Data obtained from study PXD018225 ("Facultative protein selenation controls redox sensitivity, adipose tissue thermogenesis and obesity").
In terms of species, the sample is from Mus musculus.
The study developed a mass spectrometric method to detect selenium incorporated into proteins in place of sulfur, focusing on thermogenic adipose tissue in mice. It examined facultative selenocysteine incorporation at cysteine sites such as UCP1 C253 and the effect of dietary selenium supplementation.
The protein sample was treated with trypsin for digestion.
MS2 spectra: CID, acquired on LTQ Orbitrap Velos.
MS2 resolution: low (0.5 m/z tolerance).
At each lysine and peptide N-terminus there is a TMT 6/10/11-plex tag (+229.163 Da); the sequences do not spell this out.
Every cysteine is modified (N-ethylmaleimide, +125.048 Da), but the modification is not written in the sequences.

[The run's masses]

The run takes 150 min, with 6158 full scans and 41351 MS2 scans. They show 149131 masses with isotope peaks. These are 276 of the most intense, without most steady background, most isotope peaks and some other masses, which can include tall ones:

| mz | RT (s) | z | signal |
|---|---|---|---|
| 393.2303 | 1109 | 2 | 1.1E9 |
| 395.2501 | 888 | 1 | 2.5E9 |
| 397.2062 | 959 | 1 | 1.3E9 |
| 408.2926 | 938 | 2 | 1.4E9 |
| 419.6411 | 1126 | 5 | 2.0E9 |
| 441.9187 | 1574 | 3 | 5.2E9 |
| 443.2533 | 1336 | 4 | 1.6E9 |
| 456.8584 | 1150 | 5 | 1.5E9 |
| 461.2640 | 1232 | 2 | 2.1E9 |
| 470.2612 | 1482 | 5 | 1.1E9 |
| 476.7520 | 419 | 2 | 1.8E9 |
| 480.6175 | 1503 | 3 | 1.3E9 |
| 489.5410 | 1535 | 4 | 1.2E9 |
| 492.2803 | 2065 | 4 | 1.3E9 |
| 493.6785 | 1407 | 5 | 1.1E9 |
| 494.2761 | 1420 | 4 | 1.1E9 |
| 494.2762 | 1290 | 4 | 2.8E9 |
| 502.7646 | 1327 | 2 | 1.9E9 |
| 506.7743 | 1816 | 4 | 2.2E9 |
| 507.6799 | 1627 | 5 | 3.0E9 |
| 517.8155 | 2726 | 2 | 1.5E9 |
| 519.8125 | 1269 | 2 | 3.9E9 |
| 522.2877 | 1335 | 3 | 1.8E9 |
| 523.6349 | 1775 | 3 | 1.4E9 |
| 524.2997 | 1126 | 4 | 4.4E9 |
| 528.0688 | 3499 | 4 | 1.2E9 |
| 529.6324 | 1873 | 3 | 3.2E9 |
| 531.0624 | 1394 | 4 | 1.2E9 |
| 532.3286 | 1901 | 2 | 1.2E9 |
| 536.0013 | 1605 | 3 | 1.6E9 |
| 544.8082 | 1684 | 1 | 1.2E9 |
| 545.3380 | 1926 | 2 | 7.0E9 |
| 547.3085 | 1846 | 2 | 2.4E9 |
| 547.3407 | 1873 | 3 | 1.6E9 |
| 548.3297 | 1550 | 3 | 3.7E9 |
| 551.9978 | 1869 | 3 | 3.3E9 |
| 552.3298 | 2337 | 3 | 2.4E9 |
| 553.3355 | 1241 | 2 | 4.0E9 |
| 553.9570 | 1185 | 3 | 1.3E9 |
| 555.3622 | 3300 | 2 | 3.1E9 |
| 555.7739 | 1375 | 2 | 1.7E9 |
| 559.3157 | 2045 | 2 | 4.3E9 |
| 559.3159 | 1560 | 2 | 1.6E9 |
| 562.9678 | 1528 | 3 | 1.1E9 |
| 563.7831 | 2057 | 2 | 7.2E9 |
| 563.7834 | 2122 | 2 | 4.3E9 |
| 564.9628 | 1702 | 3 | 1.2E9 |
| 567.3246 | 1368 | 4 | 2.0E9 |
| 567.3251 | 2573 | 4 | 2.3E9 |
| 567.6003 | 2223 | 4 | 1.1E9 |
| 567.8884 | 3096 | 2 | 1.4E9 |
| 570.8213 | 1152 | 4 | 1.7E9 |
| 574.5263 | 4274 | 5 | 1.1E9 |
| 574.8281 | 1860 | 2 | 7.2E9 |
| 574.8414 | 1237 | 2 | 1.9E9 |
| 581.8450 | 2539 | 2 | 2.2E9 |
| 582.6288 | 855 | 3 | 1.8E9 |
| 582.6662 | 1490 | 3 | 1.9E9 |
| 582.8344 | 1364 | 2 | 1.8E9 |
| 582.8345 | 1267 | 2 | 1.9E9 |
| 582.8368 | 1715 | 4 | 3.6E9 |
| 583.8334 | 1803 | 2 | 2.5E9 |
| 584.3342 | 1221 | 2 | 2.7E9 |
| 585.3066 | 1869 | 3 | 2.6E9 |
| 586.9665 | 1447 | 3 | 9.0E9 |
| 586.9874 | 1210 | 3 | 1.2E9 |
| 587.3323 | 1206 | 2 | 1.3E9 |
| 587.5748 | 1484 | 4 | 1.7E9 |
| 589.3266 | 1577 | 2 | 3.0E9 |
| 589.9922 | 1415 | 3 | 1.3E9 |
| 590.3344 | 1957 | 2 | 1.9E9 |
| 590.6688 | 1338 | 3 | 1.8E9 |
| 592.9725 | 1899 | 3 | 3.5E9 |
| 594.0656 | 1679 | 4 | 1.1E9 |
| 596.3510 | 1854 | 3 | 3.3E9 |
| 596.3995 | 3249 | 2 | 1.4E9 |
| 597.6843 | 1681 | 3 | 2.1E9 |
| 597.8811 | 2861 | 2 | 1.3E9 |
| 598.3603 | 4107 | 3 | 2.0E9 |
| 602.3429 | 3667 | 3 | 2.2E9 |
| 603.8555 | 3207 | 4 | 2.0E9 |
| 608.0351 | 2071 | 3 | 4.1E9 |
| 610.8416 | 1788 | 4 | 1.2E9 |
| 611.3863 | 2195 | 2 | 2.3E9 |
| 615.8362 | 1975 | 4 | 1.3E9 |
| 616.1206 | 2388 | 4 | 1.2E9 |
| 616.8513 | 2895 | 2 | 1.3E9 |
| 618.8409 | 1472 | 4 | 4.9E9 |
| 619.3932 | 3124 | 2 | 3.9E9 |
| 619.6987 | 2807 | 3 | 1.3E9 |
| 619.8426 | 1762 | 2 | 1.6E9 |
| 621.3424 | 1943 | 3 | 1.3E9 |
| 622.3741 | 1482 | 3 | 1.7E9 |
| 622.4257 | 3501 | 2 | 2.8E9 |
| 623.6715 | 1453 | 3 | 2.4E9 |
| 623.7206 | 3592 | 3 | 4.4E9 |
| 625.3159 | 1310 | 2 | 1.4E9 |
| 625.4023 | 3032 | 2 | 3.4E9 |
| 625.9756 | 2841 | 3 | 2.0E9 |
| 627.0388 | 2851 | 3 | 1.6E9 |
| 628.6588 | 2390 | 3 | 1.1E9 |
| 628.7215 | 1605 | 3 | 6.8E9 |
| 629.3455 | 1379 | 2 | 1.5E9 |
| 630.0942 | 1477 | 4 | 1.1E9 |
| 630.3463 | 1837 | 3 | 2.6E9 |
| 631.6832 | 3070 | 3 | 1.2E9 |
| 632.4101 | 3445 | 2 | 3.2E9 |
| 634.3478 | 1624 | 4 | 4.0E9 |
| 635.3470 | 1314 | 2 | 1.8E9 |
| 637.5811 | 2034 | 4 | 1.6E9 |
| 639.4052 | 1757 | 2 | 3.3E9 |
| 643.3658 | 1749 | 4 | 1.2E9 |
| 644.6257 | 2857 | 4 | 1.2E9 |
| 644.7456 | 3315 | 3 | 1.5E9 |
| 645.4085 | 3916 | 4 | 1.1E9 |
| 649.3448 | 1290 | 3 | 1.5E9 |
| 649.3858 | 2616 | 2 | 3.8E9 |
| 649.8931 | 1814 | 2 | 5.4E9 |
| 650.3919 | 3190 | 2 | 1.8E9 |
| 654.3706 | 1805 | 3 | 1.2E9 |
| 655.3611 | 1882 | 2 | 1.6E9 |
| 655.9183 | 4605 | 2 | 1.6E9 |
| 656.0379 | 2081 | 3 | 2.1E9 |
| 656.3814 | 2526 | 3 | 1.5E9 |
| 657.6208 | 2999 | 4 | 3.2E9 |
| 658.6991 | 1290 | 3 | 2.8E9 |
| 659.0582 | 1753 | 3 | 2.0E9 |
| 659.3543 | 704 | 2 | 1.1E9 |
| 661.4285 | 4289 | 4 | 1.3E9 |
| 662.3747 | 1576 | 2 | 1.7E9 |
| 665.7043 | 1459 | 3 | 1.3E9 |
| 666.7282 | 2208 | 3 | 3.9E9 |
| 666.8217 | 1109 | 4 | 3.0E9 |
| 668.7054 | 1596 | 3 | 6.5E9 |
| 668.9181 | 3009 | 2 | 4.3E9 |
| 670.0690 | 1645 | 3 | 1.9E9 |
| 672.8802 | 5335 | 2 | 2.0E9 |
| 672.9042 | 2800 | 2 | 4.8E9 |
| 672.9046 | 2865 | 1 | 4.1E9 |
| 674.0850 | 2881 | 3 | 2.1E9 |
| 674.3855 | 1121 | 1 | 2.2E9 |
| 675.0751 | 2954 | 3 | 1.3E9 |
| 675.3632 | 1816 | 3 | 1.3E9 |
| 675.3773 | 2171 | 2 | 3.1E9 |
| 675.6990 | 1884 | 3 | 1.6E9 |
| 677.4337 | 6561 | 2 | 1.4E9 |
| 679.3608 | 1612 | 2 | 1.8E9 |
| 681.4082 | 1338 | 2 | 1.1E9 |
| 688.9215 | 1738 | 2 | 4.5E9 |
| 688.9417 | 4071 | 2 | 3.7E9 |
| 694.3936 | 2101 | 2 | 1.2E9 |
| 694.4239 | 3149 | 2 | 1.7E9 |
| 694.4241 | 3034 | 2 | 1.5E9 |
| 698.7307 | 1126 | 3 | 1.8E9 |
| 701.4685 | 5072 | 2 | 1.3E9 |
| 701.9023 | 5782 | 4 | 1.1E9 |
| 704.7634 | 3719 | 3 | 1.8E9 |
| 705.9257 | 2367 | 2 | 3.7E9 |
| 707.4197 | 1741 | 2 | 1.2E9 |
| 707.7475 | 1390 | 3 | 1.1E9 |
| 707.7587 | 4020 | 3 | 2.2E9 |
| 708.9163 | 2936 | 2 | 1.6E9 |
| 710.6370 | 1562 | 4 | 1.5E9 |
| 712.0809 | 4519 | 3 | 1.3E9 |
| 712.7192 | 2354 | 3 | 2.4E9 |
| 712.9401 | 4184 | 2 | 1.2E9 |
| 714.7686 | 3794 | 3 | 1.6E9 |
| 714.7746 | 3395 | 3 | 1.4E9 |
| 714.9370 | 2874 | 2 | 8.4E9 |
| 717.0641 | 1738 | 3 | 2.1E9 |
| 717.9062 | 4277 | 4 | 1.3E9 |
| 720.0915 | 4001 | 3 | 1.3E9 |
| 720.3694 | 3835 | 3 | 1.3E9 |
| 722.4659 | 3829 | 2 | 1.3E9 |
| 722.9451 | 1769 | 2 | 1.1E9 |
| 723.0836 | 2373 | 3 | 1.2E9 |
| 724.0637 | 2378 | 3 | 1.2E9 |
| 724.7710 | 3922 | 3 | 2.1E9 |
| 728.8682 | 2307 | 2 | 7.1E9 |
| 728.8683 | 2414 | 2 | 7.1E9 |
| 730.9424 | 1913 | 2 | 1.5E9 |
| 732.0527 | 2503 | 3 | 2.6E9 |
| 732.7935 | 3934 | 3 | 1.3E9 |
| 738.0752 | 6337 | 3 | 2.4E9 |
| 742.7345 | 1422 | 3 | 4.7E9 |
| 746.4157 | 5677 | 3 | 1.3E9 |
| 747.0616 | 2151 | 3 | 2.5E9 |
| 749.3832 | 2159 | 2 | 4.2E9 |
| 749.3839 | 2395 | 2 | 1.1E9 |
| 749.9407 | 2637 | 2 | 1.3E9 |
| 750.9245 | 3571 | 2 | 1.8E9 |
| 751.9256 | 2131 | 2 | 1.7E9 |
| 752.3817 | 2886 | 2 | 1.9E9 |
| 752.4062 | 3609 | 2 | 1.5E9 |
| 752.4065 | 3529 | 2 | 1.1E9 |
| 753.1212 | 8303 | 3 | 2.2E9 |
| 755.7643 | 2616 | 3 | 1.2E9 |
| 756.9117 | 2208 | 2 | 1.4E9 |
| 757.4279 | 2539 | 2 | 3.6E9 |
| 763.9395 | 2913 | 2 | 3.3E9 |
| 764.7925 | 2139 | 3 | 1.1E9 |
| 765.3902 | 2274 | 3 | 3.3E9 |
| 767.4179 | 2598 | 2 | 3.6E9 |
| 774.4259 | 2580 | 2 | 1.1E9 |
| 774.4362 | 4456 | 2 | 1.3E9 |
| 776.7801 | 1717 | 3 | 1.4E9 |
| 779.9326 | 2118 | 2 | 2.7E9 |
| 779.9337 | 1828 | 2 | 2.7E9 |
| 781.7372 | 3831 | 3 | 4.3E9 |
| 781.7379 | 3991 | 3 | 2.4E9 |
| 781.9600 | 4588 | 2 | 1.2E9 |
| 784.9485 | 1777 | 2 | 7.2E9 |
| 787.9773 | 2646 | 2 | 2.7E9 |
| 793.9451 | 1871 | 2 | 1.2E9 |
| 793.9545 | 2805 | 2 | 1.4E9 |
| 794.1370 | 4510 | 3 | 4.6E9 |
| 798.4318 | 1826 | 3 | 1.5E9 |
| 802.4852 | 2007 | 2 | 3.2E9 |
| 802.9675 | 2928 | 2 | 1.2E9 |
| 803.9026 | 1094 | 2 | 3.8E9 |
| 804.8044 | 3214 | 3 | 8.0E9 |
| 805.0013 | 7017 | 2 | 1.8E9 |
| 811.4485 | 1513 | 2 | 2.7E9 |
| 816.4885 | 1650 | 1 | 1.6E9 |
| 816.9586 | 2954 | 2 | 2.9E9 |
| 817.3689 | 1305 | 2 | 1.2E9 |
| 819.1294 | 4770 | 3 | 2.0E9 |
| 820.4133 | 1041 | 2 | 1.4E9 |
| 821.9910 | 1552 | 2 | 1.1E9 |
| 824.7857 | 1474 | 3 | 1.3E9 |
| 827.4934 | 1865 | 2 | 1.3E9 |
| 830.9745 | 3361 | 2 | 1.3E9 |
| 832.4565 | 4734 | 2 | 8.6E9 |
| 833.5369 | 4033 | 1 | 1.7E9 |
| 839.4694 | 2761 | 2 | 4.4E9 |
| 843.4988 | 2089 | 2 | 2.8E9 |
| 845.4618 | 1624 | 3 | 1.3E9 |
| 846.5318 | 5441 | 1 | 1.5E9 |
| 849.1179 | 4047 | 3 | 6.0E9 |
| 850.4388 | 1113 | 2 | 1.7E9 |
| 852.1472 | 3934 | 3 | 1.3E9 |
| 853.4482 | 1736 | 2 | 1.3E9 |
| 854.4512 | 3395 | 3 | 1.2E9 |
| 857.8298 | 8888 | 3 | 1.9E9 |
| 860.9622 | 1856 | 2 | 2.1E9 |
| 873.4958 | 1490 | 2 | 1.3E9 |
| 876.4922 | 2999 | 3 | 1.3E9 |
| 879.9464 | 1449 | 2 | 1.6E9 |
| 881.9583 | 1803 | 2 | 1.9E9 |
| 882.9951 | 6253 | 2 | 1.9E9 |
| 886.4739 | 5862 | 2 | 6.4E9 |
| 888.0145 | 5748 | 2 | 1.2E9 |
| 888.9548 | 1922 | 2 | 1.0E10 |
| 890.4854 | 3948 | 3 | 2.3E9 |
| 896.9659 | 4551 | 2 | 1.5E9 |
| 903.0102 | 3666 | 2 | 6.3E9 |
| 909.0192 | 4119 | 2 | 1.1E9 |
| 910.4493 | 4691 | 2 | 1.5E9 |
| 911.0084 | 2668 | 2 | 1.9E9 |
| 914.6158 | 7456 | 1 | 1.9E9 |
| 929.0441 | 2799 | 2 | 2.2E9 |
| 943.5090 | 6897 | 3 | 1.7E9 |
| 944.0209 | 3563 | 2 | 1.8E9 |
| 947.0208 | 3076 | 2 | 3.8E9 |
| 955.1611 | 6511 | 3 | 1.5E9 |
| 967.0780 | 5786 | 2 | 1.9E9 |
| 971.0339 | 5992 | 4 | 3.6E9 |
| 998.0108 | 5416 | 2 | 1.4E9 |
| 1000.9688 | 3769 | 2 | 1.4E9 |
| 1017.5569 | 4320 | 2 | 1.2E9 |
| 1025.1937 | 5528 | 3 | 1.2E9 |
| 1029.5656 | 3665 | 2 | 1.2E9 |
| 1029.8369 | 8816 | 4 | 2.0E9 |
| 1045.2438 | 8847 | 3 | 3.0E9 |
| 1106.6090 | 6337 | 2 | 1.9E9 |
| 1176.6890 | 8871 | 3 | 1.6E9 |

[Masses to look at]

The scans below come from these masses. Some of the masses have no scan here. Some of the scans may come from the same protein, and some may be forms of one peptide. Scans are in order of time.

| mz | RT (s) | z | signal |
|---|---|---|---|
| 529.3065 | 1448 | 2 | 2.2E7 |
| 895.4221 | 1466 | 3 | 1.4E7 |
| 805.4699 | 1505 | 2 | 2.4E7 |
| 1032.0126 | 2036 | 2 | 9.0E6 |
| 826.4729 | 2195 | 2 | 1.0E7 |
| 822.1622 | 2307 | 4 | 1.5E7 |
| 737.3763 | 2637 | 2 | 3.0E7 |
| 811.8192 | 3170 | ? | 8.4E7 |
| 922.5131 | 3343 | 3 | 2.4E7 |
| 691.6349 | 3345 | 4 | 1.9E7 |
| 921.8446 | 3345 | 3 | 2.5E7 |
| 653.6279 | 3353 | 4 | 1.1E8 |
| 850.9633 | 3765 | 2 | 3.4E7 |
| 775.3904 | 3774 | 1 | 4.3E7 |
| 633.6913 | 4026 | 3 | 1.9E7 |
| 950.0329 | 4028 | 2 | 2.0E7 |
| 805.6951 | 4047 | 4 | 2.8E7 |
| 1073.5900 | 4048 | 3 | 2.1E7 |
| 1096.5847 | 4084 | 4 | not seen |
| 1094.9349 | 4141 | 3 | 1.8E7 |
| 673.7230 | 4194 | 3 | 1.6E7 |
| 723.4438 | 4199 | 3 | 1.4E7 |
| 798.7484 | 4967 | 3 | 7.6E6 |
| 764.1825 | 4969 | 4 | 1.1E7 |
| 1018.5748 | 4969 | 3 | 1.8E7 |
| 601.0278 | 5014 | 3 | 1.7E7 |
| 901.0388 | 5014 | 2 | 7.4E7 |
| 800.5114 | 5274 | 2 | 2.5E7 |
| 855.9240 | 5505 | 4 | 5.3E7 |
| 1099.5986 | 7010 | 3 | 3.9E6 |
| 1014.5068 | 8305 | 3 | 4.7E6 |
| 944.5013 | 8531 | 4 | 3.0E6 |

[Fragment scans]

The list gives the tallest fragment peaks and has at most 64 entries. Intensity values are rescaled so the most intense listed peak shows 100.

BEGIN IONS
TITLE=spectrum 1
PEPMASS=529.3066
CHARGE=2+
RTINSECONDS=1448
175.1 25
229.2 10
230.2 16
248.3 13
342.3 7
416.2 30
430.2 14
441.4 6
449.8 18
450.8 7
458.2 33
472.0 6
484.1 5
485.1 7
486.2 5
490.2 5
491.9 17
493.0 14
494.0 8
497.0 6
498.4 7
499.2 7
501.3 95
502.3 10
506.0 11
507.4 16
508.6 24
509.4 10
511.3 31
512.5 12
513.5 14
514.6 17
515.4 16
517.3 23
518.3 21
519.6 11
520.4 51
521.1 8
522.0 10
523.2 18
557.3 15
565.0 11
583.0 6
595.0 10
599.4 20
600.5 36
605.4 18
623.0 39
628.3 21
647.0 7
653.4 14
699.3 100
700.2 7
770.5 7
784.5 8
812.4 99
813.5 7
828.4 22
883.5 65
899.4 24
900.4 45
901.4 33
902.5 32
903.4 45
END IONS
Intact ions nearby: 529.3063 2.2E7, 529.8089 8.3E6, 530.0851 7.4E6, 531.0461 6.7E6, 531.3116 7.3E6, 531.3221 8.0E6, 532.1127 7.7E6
Marked peaks: y1 175.1, y5 501.3, b1 458.2, b2 557.3, b3 628.3, b4 699.3, b5 812.4, b6 883.5, y3-NH3 342.3, a5 784.5, y4 or a1 430.2, y6 or a3 600.5, precursor-H2O++ 520.4, y5 M+1 502.3, b4 M+1 700.2, b5 M+1 813.5
Peptide: CVAALAR
Match probability: 99%
From: Cytosolic acyl coenzyme A thioester hydrolase (Acot7, Q91V12)

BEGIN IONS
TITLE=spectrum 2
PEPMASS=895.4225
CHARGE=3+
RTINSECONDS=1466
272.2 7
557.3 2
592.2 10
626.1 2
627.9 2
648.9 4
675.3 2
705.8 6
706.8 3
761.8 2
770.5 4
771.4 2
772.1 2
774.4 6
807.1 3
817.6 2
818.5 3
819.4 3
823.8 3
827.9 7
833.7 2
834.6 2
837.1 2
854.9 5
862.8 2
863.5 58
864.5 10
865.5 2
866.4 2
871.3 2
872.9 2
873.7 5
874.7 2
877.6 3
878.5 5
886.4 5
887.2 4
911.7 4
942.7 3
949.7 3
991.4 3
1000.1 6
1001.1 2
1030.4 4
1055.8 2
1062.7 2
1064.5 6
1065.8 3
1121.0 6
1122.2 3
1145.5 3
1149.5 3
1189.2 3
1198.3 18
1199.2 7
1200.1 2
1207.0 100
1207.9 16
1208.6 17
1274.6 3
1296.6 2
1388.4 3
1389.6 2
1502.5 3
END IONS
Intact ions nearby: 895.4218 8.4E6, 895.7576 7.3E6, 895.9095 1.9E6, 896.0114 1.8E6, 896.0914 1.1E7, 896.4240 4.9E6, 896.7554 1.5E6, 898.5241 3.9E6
Marked peaks: y2 272.2, y5 557.3, y9 1030.4, y10 1145.5, y11 1274.6, b4 675.3, b5 774.4, b9++ 592.2, b10++ 648.9, b11++ 705.8, b12++ 770.5, b13++ 827.9, b15++ 942.7, b16++ 1000.1, b17++ 1064.5, b18++ 1121.0, b19++ 1149.5, b20++ 1207.0, b20-H2O++ 1198.3
Peptide: DAQMVHSNALNEDTQDELGDPR
Match probability: 99%
From: Alpha-2-macroglobulin receptor-associated protein (Lrpap1, P55302)

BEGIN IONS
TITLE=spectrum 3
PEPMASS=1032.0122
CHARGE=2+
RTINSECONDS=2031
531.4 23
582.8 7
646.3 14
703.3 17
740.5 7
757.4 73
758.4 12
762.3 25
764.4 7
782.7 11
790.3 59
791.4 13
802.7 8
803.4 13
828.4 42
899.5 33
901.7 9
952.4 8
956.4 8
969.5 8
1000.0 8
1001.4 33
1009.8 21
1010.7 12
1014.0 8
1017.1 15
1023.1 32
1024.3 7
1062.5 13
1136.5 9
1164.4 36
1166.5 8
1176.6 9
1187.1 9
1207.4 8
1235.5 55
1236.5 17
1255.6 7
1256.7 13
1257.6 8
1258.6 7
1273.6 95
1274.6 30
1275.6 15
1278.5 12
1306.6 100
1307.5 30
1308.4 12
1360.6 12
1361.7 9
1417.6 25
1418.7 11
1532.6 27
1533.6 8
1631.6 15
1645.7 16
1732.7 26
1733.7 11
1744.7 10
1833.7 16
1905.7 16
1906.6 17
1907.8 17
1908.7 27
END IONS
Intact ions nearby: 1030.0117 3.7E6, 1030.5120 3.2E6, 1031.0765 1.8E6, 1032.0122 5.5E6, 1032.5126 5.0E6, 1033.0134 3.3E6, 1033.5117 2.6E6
Marked peaks: y7 757.4, y8 828.4, y9 899.5, y10 1062.5, y11 1176.6, y12 1273.6, y13 1360.6, y14 1417.6, y15 1645.7, y16 1732.7, b3 646.3, b4 703.3, b5 790.3, b7 1001.4, b8 1164.4, b9 1235.5, b10 1306.6, b12 1532.6, b13 1631.6, b14 1744.7, y7-NH3 740.5, y12-H2O 1255.6, a5 762.3, a8 1136.5, a9 1207.4, precursor-H2O++ 1023.1, y7 M+1 758.4, b5 M+1 791.4, b9 M+1 1236.5, y12 M+1 1274.6, b10 M+1 1307.5, y13 M+1 1361.7, y14 M+1 1418.7, b12 M+1 1533.6, y16 M+1 1733.7
Peptide: TSCGSPNYAAPEVISGR
Match probability: 99%
From: 5'-AMP-activated protein kinase catalytic subunit alpha-2 (Prkaa2, Q8BRK8) (or a close relative)

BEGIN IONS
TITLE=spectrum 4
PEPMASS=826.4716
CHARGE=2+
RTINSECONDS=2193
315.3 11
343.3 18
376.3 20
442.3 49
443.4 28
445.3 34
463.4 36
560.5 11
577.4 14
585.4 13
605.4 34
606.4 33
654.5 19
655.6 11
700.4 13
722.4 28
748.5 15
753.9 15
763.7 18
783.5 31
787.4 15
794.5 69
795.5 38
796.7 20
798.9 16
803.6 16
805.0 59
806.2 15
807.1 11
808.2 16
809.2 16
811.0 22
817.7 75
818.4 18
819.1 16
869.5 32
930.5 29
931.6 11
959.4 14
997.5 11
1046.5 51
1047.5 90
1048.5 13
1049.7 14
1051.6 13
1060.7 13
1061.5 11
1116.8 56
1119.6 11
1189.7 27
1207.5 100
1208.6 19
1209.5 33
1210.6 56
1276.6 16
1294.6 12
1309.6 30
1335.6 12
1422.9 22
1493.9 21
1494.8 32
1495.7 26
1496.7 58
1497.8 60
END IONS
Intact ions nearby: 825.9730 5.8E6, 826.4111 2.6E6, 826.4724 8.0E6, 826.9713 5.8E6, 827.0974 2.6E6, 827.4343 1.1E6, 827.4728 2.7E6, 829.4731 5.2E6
Marked peaks: y1 376.3, y2 463.4, y4 722.4, y5 869.5, y6 997.5, y8 1207.5, y9 1335.6, b2 445.3, b5 783.5, b6 930.5, b8 1189.7, b9 1276.6, precursor-H2O++ 817.7, b6 M+1 931.6, y8 M+1 1208.6
Peptide: SQPLQFMQSK
Match probability: 99%
From: E3 ubiquitin-protein ligase RNF213 (Rnf213, E9Q555)

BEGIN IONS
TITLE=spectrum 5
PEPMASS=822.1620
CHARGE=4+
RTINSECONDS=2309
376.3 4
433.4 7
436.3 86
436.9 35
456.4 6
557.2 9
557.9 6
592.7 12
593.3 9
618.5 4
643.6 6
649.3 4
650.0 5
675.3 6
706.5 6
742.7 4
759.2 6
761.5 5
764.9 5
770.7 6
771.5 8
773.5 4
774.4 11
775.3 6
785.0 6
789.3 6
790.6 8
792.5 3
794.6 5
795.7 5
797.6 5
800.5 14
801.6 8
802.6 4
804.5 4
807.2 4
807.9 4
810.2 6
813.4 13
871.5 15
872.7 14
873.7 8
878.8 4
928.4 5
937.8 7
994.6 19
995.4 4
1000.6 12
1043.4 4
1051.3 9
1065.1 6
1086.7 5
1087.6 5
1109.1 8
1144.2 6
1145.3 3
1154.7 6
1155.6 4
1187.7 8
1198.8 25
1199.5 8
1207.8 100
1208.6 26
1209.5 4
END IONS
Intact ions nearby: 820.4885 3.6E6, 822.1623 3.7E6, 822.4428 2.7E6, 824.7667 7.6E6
Marked peaks: y1 376.3, y3 618.5, y5 871.5, y5++ 436.3, y15++ 994.6, y16++ 1051.3, y17++ 1086.7, y18++ 1144.2, y19++ 1187.7, b4 675.3, b8++ 557.2, b9++ 592.7, b14++ 878.8, b16++ 1000.6, b17++ 1065.1, b20++ 1207.8, b5 or y4 774.4
Peptide: DAQMVHSN(deam)ALNEDTQDELGDPRLEK with an M+1 precursor
Match probability: 85%
From: Alpha-2-macroglobulin receptor-associated protein (Lrpap1, P55302)

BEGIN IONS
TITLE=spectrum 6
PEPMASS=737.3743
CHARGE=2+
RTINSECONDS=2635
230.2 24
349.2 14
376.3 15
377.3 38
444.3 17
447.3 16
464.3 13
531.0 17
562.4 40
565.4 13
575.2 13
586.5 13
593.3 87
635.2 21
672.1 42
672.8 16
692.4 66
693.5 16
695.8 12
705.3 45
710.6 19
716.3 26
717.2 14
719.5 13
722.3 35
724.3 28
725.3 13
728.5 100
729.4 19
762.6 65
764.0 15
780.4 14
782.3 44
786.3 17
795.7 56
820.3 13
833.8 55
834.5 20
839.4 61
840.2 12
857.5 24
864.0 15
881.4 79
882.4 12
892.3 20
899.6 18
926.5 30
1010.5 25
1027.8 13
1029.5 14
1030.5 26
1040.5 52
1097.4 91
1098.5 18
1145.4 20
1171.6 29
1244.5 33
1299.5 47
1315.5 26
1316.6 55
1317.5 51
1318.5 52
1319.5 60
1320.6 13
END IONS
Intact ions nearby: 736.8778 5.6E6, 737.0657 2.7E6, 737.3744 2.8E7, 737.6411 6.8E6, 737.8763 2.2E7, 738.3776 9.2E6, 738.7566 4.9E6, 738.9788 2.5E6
Marked peaks: y5 635.2, y6 782.3, y7 881.4, y8 1010.5, y9 1097.4, b1 377.3, b2 464.3, b3 593.3, b4 692.4, b5 839.4, b6 926.5, b7 1040.5, b8 1171.6, b9 1299.5, b3-H2O 575.2, a1 349.2, a3 565.4, precursor-H2O++ 728.5, b4 M+1 693.5, y7 M+1 882.4, y9 M+1 1098.5
Peptide: FSEVFSNMQR
Match probability: 99%
From: E3 ubiquitin-protein ligase RNF213 (Rnf213, E9Q555)

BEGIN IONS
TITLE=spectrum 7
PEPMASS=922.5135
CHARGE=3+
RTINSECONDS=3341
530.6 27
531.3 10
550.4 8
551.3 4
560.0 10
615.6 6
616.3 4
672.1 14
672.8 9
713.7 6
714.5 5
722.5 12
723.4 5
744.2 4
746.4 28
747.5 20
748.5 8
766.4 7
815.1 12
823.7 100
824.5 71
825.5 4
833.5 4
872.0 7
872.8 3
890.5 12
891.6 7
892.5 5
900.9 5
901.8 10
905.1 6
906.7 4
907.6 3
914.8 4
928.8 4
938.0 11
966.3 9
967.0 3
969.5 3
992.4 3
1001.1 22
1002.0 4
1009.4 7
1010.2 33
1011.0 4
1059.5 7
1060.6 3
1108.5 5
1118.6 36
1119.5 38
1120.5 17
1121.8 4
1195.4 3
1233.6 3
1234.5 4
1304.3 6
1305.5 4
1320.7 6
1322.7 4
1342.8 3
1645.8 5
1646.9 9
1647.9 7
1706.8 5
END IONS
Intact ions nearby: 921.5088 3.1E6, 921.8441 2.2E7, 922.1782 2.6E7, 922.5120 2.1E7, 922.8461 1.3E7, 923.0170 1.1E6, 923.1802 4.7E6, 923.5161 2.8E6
Marked peaks: y3 550.4, y5 746.4, y6 833.5, y7 890.5, y9 1118.6, y9++ 560.0, y10 1233.6, y11 1320.7, b5 1059.5, b5++ 530.6, b8 1342.8, b8++ 672.1, b9++ 722.5, b11 1645.8, b11++ 823.7, b12++ 872.0, b14++ 966.3, y16-H2O++ or y16-NH3++ 901.8, y3 M+1 551.3, y7 M+1 891.6, b5 M+1 1060.6
Peptide: EKEVDGLLTSDPMGSPVSSK with an M+2 precursor
Match probability: 99%
From: Ataxin-2-like protein (Atxn2l, Q7TQH0)

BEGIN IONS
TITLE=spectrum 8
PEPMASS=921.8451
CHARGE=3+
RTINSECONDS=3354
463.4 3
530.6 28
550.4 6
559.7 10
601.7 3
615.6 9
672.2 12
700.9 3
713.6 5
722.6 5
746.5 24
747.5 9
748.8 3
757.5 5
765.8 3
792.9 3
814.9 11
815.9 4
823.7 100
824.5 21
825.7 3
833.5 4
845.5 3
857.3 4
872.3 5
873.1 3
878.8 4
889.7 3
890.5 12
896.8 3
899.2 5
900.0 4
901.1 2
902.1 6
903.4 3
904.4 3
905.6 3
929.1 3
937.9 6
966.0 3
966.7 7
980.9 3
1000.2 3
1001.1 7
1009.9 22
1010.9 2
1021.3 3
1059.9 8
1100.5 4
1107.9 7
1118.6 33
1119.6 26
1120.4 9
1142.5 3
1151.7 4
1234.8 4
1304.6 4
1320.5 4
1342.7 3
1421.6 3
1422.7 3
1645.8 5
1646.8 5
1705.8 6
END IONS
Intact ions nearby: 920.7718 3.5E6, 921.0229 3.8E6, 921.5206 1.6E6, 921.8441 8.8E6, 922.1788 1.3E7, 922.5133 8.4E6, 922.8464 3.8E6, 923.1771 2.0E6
Marked peaks: y2 463.4, y3 550.4, y5 746.5, y6 833.5, y7 890.5, y9 1118.6, y9++ 559.7, b3 845.5, b5++ 530.6, b7++ 615.6, b8 1342.7, b8++ 672.2, b9++ 722.6, b11 1645.8, b11++ 823.7, b14++ 966.0, b15++ 1009.9, y9-H2O 1100.5, b11-NH3++ or b11-H2O++ 814.9, y5 M+1 747.5, y9 M+1 1119.6, b11 M+1 1646.8
Peptide: EKEVDGLLTSDPMGSPVSSK
Match probability: 99%
From: Ataxin-2-like protein (Atxn2l, Q7TQH0)

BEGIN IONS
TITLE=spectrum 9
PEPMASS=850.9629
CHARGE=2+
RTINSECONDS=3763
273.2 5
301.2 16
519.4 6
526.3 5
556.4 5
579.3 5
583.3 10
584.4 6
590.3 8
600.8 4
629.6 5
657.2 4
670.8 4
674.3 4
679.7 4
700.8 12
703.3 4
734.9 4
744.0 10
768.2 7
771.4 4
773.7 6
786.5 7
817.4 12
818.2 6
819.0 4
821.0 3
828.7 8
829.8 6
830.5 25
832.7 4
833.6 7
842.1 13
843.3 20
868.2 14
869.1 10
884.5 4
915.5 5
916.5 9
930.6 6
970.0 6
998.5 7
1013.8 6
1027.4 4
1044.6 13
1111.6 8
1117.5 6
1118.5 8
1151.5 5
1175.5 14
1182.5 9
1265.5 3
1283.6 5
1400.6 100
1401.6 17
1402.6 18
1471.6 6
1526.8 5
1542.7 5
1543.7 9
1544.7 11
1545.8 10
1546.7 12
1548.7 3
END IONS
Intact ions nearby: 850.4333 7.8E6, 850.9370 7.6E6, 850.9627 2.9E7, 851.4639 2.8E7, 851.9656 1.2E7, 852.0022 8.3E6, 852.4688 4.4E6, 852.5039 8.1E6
Marked peaks: y4 519.4, y5 590.3, y6 703.3, y7 817.4, y8 930.6, y9 1044.6, y10 1175.5, y12 1400.6, y12++ 700.8, b1 301.2, b3 526.3, b4 657.2, b5 771.4, b6 884.5, b7 998.5, b8 1111.6, b10 1283.6, b12 1526.8, y9-NH3 1027.4, a1 273.2, precursor-H2O++ 842.1, y7 M+1 818.2, y12 M+1 1401.6
Peptide: APQMNINIATWGR
Match probability: 99%
From: Serine/threonine-protein kinase N2 (Pkn2, Q8BWW9)

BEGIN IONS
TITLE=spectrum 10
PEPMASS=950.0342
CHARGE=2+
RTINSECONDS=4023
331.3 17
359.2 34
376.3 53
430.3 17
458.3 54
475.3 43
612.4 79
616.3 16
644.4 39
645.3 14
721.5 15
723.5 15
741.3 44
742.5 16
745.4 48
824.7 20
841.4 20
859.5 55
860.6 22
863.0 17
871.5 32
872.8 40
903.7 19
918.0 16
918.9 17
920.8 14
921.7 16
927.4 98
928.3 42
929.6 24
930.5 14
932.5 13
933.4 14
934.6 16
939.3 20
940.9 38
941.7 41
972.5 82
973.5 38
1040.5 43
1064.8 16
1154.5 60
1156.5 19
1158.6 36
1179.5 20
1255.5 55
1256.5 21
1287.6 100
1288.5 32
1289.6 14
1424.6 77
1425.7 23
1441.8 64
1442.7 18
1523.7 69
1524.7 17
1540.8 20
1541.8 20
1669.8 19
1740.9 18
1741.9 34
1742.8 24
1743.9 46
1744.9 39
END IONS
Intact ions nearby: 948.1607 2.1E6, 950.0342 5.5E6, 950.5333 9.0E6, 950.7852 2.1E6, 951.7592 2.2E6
Marked peaks: y1 376.3, y2 475.3, y3 612.4, y4 741.3, y5 927.4, y6 1040.5, y7 1154.5, y8 1255.5, y9 1441.8, y9++ 721.5, y10 1540.8, b1 359.2, b2 458.3, b3 644.4, b4 745.4, b5 859.5, b6 972.5, b7 1158.6, b8 1287.6, b9 1424.6, b10 1523.7, b5-H2O 841.4, a1 331.3, a2 430.3, a3 616.3, precursor-H2O++ 940.9, b3 M+1 645.3, y4 M+1 742.5, b5 M+1 860.6, y5 M+1 928.3, b6 M+1 973.5, y8 M+1 1256.5, b8 M+1 1288.5, b9 M+1 1425.7, y9 M+1 1442.7, b10 M+1 1524.7, y10 M+1 1541.8
Peptide: EVWTNLWEHVK
Match probability: 99%
From: E3 ubiquitin-protein ligase RNF213 (Rnf213, E9Q555)

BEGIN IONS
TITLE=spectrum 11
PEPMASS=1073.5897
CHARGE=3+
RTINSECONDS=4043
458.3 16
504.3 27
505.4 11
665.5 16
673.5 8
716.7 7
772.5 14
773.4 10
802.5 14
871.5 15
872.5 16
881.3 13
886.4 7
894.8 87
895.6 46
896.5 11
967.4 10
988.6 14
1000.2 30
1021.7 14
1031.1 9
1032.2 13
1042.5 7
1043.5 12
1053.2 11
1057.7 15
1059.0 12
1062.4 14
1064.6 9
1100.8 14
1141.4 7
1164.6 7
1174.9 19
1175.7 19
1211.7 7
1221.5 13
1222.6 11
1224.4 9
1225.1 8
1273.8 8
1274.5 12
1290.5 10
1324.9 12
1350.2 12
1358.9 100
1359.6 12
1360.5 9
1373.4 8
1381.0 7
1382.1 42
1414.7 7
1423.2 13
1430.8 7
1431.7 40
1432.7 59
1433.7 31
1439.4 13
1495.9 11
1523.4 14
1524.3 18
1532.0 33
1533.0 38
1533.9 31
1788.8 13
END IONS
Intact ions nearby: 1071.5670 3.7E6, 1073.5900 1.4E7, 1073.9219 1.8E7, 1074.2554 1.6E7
Marked peaks: y2 504.3, y8 1221.5, y10 1431.7, y10++ 716.7, y11 1788.8, y16++ 1174.9, y17++ 1224.4, y18++ 1273.8, y20++ 1381.0, b2 458.3, b4 673.5, b5 772.5, b6 871.5, b11 1430.8, b15++ 1043.5, y10-NH3 1414.7, b12++ or y11++ 894.8, y2 M+1 505.4, y8 M+1 1222.6
Peptide: LDNTVVGQTSWKPISNQSWDQK
Match probability: 90%
From: Serine/threonine-protein kinase N2 (Pkn2, Q8BWW9)

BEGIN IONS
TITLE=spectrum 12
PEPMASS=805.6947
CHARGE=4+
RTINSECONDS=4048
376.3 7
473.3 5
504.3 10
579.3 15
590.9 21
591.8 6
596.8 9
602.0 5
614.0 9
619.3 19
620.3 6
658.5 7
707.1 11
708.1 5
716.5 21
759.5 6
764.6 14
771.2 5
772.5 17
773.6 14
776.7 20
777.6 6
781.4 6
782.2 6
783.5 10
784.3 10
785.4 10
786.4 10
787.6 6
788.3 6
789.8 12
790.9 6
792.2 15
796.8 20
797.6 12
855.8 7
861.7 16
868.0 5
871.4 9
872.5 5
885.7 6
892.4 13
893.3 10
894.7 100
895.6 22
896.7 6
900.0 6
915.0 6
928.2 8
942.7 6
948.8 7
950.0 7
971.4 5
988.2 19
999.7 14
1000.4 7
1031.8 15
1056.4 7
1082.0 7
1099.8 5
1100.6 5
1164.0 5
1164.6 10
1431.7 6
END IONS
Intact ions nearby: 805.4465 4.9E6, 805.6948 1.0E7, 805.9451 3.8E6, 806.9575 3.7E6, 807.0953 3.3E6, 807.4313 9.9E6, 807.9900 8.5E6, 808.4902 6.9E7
Marked peaks: y1 376.3, y2 504.3, y3 619.3, y5 892.4, y10 1431.7, y12++ 988.2, y13++ 1031.8, y14++ 1082.0, y15+++ 764.6, y16+++ 783.5, b5 772.5, b6 871.4, b8 1056.4, b9++ 579.3, b12++ 894.7, b14++ 999.7, b17++ 1164.6, y4-NH3 788.3, b11-H2O++ 707.1, y3 M+1 620.3, b6 M+1 872.5, y5 M+1 893.3
Peptide: LDNTVVGQTSWKPISNQSWDQK with an M+1 precursor
Match probability: 95%
From: Serine/threonine-protein kinase N2 (Pkn2, Q8BWW9)

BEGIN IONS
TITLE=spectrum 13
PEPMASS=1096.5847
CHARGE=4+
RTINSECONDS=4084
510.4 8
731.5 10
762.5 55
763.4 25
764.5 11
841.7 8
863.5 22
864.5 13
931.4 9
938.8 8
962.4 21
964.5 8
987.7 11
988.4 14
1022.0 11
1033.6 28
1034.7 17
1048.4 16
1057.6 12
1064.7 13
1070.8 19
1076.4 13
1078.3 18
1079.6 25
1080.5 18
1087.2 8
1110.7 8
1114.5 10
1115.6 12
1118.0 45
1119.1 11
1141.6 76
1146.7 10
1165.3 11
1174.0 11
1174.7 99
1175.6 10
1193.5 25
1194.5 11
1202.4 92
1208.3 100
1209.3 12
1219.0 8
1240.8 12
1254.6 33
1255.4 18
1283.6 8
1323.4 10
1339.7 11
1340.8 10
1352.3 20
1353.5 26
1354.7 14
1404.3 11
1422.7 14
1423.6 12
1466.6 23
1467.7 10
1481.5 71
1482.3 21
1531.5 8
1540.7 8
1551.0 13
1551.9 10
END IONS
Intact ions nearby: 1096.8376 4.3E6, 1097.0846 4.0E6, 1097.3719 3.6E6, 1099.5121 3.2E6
Marked peaks: y5 762.5, y6 863.5, y8 1033.6, y9 1146.7, y10 1283.6, b5 731.5, b7 931.4, b12 1422.7, b20++ 1254.6, b22++ 1352.3, y5 M+1 763.4, y6 M+1 864.5, y8 M+1 1034.7, b12 M+1 1423.6
Peptide: DVSAEAESSSMVPVTTEEAKPVPMPAHIAVTPSTTK with an M+1 precursor
Match probability: 90%
From: Rap guanine nucleotide exchange factor 2 (Rapgef2, Q8CHG7)

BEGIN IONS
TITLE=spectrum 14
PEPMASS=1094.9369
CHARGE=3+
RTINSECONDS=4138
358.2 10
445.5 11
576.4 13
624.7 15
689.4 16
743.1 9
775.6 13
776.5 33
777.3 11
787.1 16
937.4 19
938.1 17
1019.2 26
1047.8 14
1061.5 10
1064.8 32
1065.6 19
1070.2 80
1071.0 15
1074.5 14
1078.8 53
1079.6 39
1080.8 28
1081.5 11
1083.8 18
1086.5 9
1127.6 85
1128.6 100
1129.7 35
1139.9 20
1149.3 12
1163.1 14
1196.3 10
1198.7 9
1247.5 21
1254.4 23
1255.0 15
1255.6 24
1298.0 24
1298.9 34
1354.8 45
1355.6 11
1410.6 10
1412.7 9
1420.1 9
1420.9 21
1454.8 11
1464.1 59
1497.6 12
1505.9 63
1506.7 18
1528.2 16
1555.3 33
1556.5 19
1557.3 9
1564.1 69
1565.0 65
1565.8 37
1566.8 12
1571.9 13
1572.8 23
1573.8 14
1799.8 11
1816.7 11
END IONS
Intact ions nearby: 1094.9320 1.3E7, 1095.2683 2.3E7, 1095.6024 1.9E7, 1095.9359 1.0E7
Marked peaks: y7 775.6, y11 1127.6, y12++ 743.1, y13 1571.9, y16++ 937.4, y19++ 1139.9, y21++ 1254.4, y22++ 1298.0, y24++ 1420.1, b1 358.2, b3 576.4, b4 689.4, b5 776.5, b9 1247.5, b10 1410.6, b11 1497.6, b15++ 1078.8, b19++ 1255.0
Peptide: QSMLSTQNQYSTLSKPAALTGTLEVR
Match probability: 99%
From: Serine/threonine-protein kinase N2 (Pkn2, Q8BWW9)

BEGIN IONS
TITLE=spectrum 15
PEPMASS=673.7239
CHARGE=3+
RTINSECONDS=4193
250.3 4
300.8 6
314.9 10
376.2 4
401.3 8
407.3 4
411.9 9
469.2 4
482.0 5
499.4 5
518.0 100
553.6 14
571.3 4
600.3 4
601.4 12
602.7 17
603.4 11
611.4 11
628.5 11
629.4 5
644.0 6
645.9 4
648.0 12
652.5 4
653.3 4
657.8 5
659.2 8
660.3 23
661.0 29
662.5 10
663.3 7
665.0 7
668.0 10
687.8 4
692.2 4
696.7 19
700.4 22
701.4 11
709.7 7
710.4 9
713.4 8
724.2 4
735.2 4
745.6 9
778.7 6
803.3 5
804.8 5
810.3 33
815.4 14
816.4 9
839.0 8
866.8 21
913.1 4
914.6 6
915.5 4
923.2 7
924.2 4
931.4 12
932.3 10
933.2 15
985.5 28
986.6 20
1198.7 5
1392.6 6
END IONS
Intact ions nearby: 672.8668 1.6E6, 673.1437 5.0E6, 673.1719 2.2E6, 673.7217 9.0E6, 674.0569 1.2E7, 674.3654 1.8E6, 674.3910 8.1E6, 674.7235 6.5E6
Marked peaks: y3 401.3, y5 601.4, y6 700.4, y7 815.4, y8 914.6, y9 985.5, y12++ 648.0, y13++ 696.7, y15++ 839.0, b2 499.4, b2++ 250.3, b3 628.5, b3++ 314.9, b5++ 411.9, b7++ 518.0, b9++ 602.7, b10++ 660.3, b12++ 745.6, b13++ 810.3, b14++ 866.8, b15++ 923.2, b3-NH3 611.4, a3 600.3, b8++ or y15-H2O+++ 553.6, precursor-H2O+++ 668.0, b3 M+1 629.4, y6 M+1 701.4, y7 M+1 816.4, y8 M+1 915.5, y9 M+1 986.6
Peptide: LREPPPDAVDVAELLR
Match probability: 99%
From: Malonyl-CoA-acyl carrier protein transacylase, mitochondrial (Mcat, Q8R3F5)

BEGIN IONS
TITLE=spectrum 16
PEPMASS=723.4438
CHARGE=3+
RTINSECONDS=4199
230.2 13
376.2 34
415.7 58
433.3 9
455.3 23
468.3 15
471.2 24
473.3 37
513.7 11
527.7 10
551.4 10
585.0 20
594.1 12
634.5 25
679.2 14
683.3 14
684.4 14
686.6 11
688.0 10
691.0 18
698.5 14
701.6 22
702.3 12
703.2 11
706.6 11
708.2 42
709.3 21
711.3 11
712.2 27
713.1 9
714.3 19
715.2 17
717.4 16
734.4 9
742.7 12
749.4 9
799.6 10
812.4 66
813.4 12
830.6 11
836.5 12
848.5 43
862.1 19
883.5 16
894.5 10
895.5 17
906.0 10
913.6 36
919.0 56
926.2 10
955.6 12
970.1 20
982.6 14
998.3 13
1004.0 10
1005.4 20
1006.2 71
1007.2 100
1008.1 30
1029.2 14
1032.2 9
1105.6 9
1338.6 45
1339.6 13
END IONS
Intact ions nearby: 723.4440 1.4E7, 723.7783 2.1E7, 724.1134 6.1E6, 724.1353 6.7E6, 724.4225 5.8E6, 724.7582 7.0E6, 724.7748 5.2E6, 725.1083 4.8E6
Marked peaks: y1 376.2, y2 473.3, y3 830.6, y3++ 415.7, y6++ 594.1, y8++ 679.2, y10++ 799.6, y11++ 913.6, b3 684.4, b4 812.4, b5 883.5, b6 982.6, b9 1338.6, b10++ 848.5, y2-H2O 455.3, precursor-H2O+++ 717.4, b4 M+1 813.4, b9 M+1 1339.6
Peptide: ICIQAVLQDKPK
Match probability: 99%
From: Transmembrane protein 214 (Tmem214, Q8BM55)

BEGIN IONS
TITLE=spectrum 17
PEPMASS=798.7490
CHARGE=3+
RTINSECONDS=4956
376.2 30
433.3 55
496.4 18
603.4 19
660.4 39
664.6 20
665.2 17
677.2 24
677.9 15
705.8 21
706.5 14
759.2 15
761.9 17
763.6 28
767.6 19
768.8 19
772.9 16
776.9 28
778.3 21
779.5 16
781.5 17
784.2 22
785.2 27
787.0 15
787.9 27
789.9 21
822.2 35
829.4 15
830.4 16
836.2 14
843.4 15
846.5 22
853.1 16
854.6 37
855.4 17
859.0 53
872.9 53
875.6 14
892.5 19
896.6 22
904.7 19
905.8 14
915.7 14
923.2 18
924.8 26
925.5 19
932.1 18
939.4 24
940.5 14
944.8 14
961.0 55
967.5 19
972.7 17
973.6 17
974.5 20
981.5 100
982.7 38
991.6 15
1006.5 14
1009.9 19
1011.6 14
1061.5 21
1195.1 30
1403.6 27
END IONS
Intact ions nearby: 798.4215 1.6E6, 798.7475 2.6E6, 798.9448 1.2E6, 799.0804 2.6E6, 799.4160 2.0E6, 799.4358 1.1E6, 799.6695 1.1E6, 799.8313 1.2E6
Marked peaks: y1 376.2, y2 433.3, y4 603.4, y5 660.4, y8 991.6, y8++ 496.4, b6 843.4, b7 974.5, b8 1061.5, b10 1403.6, b14++ 896.6, b16++ 981.5, b17++ 1009.9, y8-H2O 973.6, b13-H2O++ 859.0
Peptide: VDTIGQMSCNPSFGGIGK
Match probability: 99%
From: 5-taurinomethyluridine-[tRNA] synthase subunit MTO1, mitochondrial (Mto1, Q923Z3)

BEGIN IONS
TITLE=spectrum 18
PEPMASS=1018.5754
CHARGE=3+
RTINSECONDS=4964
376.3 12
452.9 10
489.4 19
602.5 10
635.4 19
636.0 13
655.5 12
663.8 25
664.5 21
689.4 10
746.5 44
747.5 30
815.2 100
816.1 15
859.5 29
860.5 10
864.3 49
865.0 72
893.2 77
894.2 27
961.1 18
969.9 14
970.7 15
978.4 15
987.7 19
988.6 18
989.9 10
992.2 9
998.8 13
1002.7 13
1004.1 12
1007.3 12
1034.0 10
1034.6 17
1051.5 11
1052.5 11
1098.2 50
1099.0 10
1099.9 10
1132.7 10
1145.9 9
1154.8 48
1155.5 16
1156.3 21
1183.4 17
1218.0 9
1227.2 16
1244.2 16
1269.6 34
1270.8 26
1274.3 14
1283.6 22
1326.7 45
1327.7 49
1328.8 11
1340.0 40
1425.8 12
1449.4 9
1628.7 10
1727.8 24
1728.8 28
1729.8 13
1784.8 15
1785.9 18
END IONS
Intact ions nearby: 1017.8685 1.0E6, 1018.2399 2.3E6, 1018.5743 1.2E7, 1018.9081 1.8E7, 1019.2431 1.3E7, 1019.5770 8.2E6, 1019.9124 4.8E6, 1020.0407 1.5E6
Marked peaks: y1 376.3, y2 489.4, y3 602.5, y4 689.4, y5 746.5, y6 859.5, y7 987.7, y10 1269.6, y10++ 635.4, y11 1326.7, y11++ 663.8, y12 1425.8, b4++ 452.9, b5 1051.5, b10 1628.7, b10++ 815.2, b11 1727.8, b11++ 864.3, b12 1784.8, b12++ 893.2, b14++ 969.9, b15++ 1034.0, b16++ 1098.2, b17++ 1154.8, b18++ 1183.4, b20++ 1283.6, b21++ 1340.0, b14-H2O++ 961.1, b20-H2O++ 1274.3, y6 M+1 860.5, y10 M+1 1270.8, b11 M+1 1728.8, b12 M+1 1785.9
Peptide: KGMEFPSTYEVGPGQQLGSILK
Match probability: 99%
From: Malonyl-CoA-acyl carrier protein transacylase, mitochondrial (Mcat, Q8R3F5)

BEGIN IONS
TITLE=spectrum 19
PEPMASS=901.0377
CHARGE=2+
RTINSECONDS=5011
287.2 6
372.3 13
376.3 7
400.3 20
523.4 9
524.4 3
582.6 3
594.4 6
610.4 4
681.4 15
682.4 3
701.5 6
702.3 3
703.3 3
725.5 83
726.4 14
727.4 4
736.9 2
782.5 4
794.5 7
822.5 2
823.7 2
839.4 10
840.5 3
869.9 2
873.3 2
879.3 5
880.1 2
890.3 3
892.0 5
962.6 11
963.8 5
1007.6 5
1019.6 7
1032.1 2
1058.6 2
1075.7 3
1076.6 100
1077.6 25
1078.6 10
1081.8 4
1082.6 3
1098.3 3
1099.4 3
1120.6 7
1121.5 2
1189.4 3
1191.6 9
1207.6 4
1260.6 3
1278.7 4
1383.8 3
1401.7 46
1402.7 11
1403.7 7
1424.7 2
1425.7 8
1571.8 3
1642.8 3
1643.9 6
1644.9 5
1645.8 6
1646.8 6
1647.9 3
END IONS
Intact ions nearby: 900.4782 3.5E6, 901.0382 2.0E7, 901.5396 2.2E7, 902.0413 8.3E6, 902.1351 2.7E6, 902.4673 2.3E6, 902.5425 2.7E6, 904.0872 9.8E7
Marked peaks: y1 376.3, y2 523.4, y3 594.4, y4 681.4, y5 794.5, y7 962.6, y8 1019.6, y9 1076.6, y10 1191.6, y12 1401.7, y12++ 701.5, b1 287.2, b2 400.3, b4 610.4, b5 725.5, b6 782.5, b7 839.4, b9 1007.6, b10 1120.6, b11 1207.6, b12 1278.7, b13 1425.7, y9-H2O 1058.6, y12-H2O 1383.8, b12-H2O 1260.6, a2 372.3, precursor-H2O++ 892.0, y2 M+1 524.4, y4 M+1 682.4, b5 M+1 726.4, b7 M+1 840.5, y9 M+1 1077.6, b10 M+1 1121.5, y12 M+1 1402.7
Peptide: GLPLDGGPALSAFK
Match probability: 99%
From: E3 ubiquitin-protein ligase RNF213 (Rnf213, E9Q555)

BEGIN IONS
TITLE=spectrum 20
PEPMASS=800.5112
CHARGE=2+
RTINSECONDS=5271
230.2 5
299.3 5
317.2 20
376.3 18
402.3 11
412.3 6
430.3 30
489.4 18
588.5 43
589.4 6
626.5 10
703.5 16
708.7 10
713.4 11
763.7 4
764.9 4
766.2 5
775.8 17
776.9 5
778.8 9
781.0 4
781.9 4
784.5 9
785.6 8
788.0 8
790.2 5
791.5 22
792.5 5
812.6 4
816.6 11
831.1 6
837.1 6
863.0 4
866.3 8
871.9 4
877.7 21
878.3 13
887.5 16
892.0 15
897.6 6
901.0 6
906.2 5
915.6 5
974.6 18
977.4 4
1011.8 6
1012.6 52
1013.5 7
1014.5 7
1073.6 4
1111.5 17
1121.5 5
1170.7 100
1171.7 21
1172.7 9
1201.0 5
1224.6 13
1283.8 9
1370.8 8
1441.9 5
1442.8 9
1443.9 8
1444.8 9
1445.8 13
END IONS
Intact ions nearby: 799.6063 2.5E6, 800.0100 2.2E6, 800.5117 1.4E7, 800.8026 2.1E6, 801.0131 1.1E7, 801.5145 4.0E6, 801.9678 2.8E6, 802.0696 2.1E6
Marked peaks: y1 376.3, y2 489.4, y3 588.5, y4 703.5, y5 816.6, y6 887.5, y7 974.6, y8 1073.6, y9 1170.7, y10 1283.8, b1 317.2, b2 430.3, b4 626.5, b5 713.4, b6 784.5, b7 897.6, b8 1012.6, b9 1111.5, b10 1224.6, b2-H2O 412.3, a2 402.3, precursor-H2O++ 791.5, y3 M+1 589.4, b8 M+1 1013.5, y9 M+1 1171.7
Peptide: SLPVSALDVLK
Match probability: 99%
From: 5-taurinomethyluridine-[tRNA] synthase subunit MTO1, mitochondrial (Mto1, Q923Z3)

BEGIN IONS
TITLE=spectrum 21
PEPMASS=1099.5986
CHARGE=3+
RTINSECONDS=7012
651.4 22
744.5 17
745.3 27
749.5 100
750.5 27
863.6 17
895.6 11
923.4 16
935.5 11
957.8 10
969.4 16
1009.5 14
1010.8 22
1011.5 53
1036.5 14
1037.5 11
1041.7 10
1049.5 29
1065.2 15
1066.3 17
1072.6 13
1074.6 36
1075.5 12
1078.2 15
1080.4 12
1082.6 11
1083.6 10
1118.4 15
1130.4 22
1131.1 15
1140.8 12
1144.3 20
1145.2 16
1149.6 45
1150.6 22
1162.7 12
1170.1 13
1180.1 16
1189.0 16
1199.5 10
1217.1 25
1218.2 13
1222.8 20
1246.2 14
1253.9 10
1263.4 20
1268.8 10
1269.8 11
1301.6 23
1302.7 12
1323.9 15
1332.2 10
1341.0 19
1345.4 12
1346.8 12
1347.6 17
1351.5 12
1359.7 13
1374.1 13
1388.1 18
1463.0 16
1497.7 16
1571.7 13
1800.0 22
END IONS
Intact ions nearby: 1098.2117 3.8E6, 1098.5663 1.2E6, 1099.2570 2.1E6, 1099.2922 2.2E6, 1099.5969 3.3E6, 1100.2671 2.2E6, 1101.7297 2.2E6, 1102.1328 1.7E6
Marked peaks: y9 1301.6, y9++ 651.4, y11 1497.7, y11++ 749.5, y13++ 863.6, y15++ 969.4, y17++ 1074.6, y18++ 1131.1, b7 923.4, b8 1036.5, b9 1149.6, b11 1359.7, b13 1571.7, b15 1800.0, b8 M+1 1037.5, b9 M+1 1150.6, y9 M+1 1302.7
Peptide: LSADSGYIIPLPDIDPVPEEEDLGKR
Match probability: 90%
From: Platelet-derived growth factor receptor alpha (Pdgfra, P26618)

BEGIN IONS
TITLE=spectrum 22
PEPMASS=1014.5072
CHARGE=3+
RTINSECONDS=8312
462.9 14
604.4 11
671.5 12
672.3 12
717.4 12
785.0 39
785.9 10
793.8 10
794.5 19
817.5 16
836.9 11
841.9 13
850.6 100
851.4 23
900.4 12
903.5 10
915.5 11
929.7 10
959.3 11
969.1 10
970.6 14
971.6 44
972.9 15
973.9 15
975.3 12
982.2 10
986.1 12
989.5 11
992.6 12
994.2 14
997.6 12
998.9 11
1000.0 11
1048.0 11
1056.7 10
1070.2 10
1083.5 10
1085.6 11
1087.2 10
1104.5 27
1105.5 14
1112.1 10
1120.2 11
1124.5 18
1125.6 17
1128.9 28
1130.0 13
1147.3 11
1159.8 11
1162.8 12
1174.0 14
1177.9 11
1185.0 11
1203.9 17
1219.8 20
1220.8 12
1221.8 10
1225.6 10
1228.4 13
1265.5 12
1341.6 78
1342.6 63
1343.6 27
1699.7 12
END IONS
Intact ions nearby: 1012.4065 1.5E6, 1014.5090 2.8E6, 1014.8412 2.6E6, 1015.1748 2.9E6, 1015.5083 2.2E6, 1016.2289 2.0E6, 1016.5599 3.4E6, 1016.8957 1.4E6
Marked peaks: y2 604.4, y3 717.4, y5 903.5, y8 1341.6, y8++ 671.5, y13++ 959.3, b5++ 462.9, b7 1124.5, b11++ 793.8, b12 1699.7, b12++ 850.6, b17++ 1162.8, b11-H2O++ 785.0, y8 M+1 1342.6
Peptide: DLCTHVTPDSYIPCLADLCK with an M+1 precursor
Match probability: 99%
From: Syndetin (Vps50, Q8CI71)

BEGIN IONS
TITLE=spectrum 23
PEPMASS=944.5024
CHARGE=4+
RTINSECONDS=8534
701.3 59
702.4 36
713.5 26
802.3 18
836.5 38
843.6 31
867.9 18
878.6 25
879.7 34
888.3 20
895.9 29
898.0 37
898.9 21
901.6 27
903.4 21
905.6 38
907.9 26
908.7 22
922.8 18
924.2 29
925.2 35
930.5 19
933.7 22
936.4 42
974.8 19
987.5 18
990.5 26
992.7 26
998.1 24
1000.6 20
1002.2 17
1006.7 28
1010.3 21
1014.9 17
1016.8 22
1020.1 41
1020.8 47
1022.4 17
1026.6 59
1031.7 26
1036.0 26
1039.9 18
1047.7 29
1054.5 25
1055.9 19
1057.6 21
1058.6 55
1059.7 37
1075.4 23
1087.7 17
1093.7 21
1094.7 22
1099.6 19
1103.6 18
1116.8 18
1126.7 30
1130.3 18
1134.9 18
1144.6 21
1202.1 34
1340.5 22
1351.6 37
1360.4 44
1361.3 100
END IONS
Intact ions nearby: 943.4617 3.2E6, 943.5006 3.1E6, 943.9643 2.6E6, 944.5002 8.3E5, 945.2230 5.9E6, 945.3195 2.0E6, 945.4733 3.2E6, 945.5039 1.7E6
Marked peaks: nothing assigned
Peptide: no confident match

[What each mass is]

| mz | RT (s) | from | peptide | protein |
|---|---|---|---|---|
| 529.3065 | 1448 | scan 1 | CVAALAR | Acot7 |
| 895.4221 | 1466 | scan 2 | DAQMVHSNALNEDTQDELGDPR | Lrpap1 |
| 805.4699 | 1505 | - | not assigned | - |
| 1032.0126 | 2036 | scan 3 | TSCGSPNYAAPEVISGR | Prkaa2 (or a close relative) |
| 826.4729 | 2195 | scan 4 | SQPLQFMQSK | Rnf213 |
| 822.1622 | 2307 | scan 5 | DAQMVHSN(deam)ALNEDTQDELGDPRLEK with an M+1 precursor | Lrpap1 |
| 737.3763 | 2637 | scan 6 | FSEVFSNMQR | Rnf213 |
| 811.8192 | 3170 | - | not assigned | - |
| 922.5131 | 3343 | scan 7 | EKEVDGLLTSDPMGSPVSSK with an M+2 precursor | Atxn2l |
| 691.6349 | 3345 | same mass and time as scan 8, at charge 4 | EKEVDGLLTSDPMGSPVSSK | Atxn2l |
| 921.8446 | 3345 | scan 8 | EKEVDGLLTSDPMGSPVSSK | Atxn2l |
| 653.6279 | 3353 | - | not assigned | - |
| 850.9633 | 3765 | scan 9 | APQMNINIATWGR | Pkn2 |
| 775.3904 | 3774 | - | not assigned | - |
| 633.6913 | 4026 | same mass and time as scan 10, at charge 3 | EVWTNLWEHVK | Rnf213 |
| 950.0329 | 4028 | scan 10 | EVWTNLWEHVK | Rnf213 |
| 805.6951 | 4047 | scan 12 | LDNTVVGQTSWKPISNQSWDQK with an M+1 precursor | Pkn2 |
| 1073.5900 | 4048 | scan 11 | LDNTVVGQTSWKPISNQSWDQK | Pkn2 |
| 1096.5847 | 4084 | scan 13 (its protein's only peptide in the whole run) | DVSAEAESSSMVPVTTEEAKPVPMPAHIAVTPSTTK with an M+1 precursor | Rapgef2 (rests on one peptide) |
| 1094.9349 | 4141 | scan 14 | QSMLSTQNQYSTLSKPAALTGTLEVR | Pkn2 |
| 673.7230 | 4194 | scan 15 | LREPPPDAVDVAELLR | Mcat |
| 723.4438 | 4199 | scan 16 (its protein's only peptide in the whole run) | ICIQAVLQDKPK | Tmem214 (rests on one peptide) |
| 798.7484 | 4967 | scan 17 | VDTIGQMSCNPSFGGIGK | Mto1 |
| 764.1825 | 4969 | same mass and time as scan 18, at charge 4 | KGMEFPSTYEVGPGQQLGSILK | Mcat |
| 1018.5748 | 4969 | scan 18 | KGMEFPSTYEVGPGQQLGSILK | Mcat |
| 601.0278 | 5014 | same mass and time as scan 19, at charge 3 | GLPLDGGPALSAFK | Rnf213 |
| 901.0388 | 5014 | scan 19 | GLPLDGGPALSAFK | Rnf213 |
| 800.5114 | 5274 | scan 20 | SLPVSALDVLK | Mto1 |
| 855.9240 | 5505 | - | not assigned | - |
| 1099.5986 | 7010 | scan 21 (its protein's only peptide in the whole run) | LSADSGYIIPLPDIDPVPEEEDLGKR | Pdgfra (rests on one peptide) |
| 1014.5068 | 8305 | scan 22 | DLCTHVTPDSYIPCLADLCK with an M+1 precursor | Vps50 |
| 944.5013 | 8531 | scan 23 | not assigned | - |

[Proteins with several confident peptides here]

- Scans 2 and 5: 2 peptides of Alpha-2-macroglobulin receptor-associated protein (Lrpap1, P55302). These scans cover residues 132-156 of its 360 residues.
- Scans 4, 6, 10 and 19: 4 peptides of E3 ubiquitin-protein ligase RNF213 (Rnf213, E9Q555). These scans cover residues 203-216, 557-567, 711-720 and 1573-1582 of its 5148 residues.
- Scans 9, 11, 12 and 14: 3 peptides of Serine/threonine-protein kinase N2 (Pkn2, Q8BWW9). These scans cover residues 308-333, 398-419 and 506-518 of its 983 residues.
- Scans 15 and 18: 2 peptides of Malonyl-CoA-acyl carrier protein transacylase, mitochondrial (Mcat, Q8R3F5). These scans cover residues 23-38 and 336-357 of its 381 residues.
- Scans 17 and 20: 2 peptides of 5-taurinomethyluridine-[tRNA] synthase subunit MTO1, mitochondrial (Mto1, Q923Z3). These scans cover residues 68-85 and 541-551 of its 669 residues.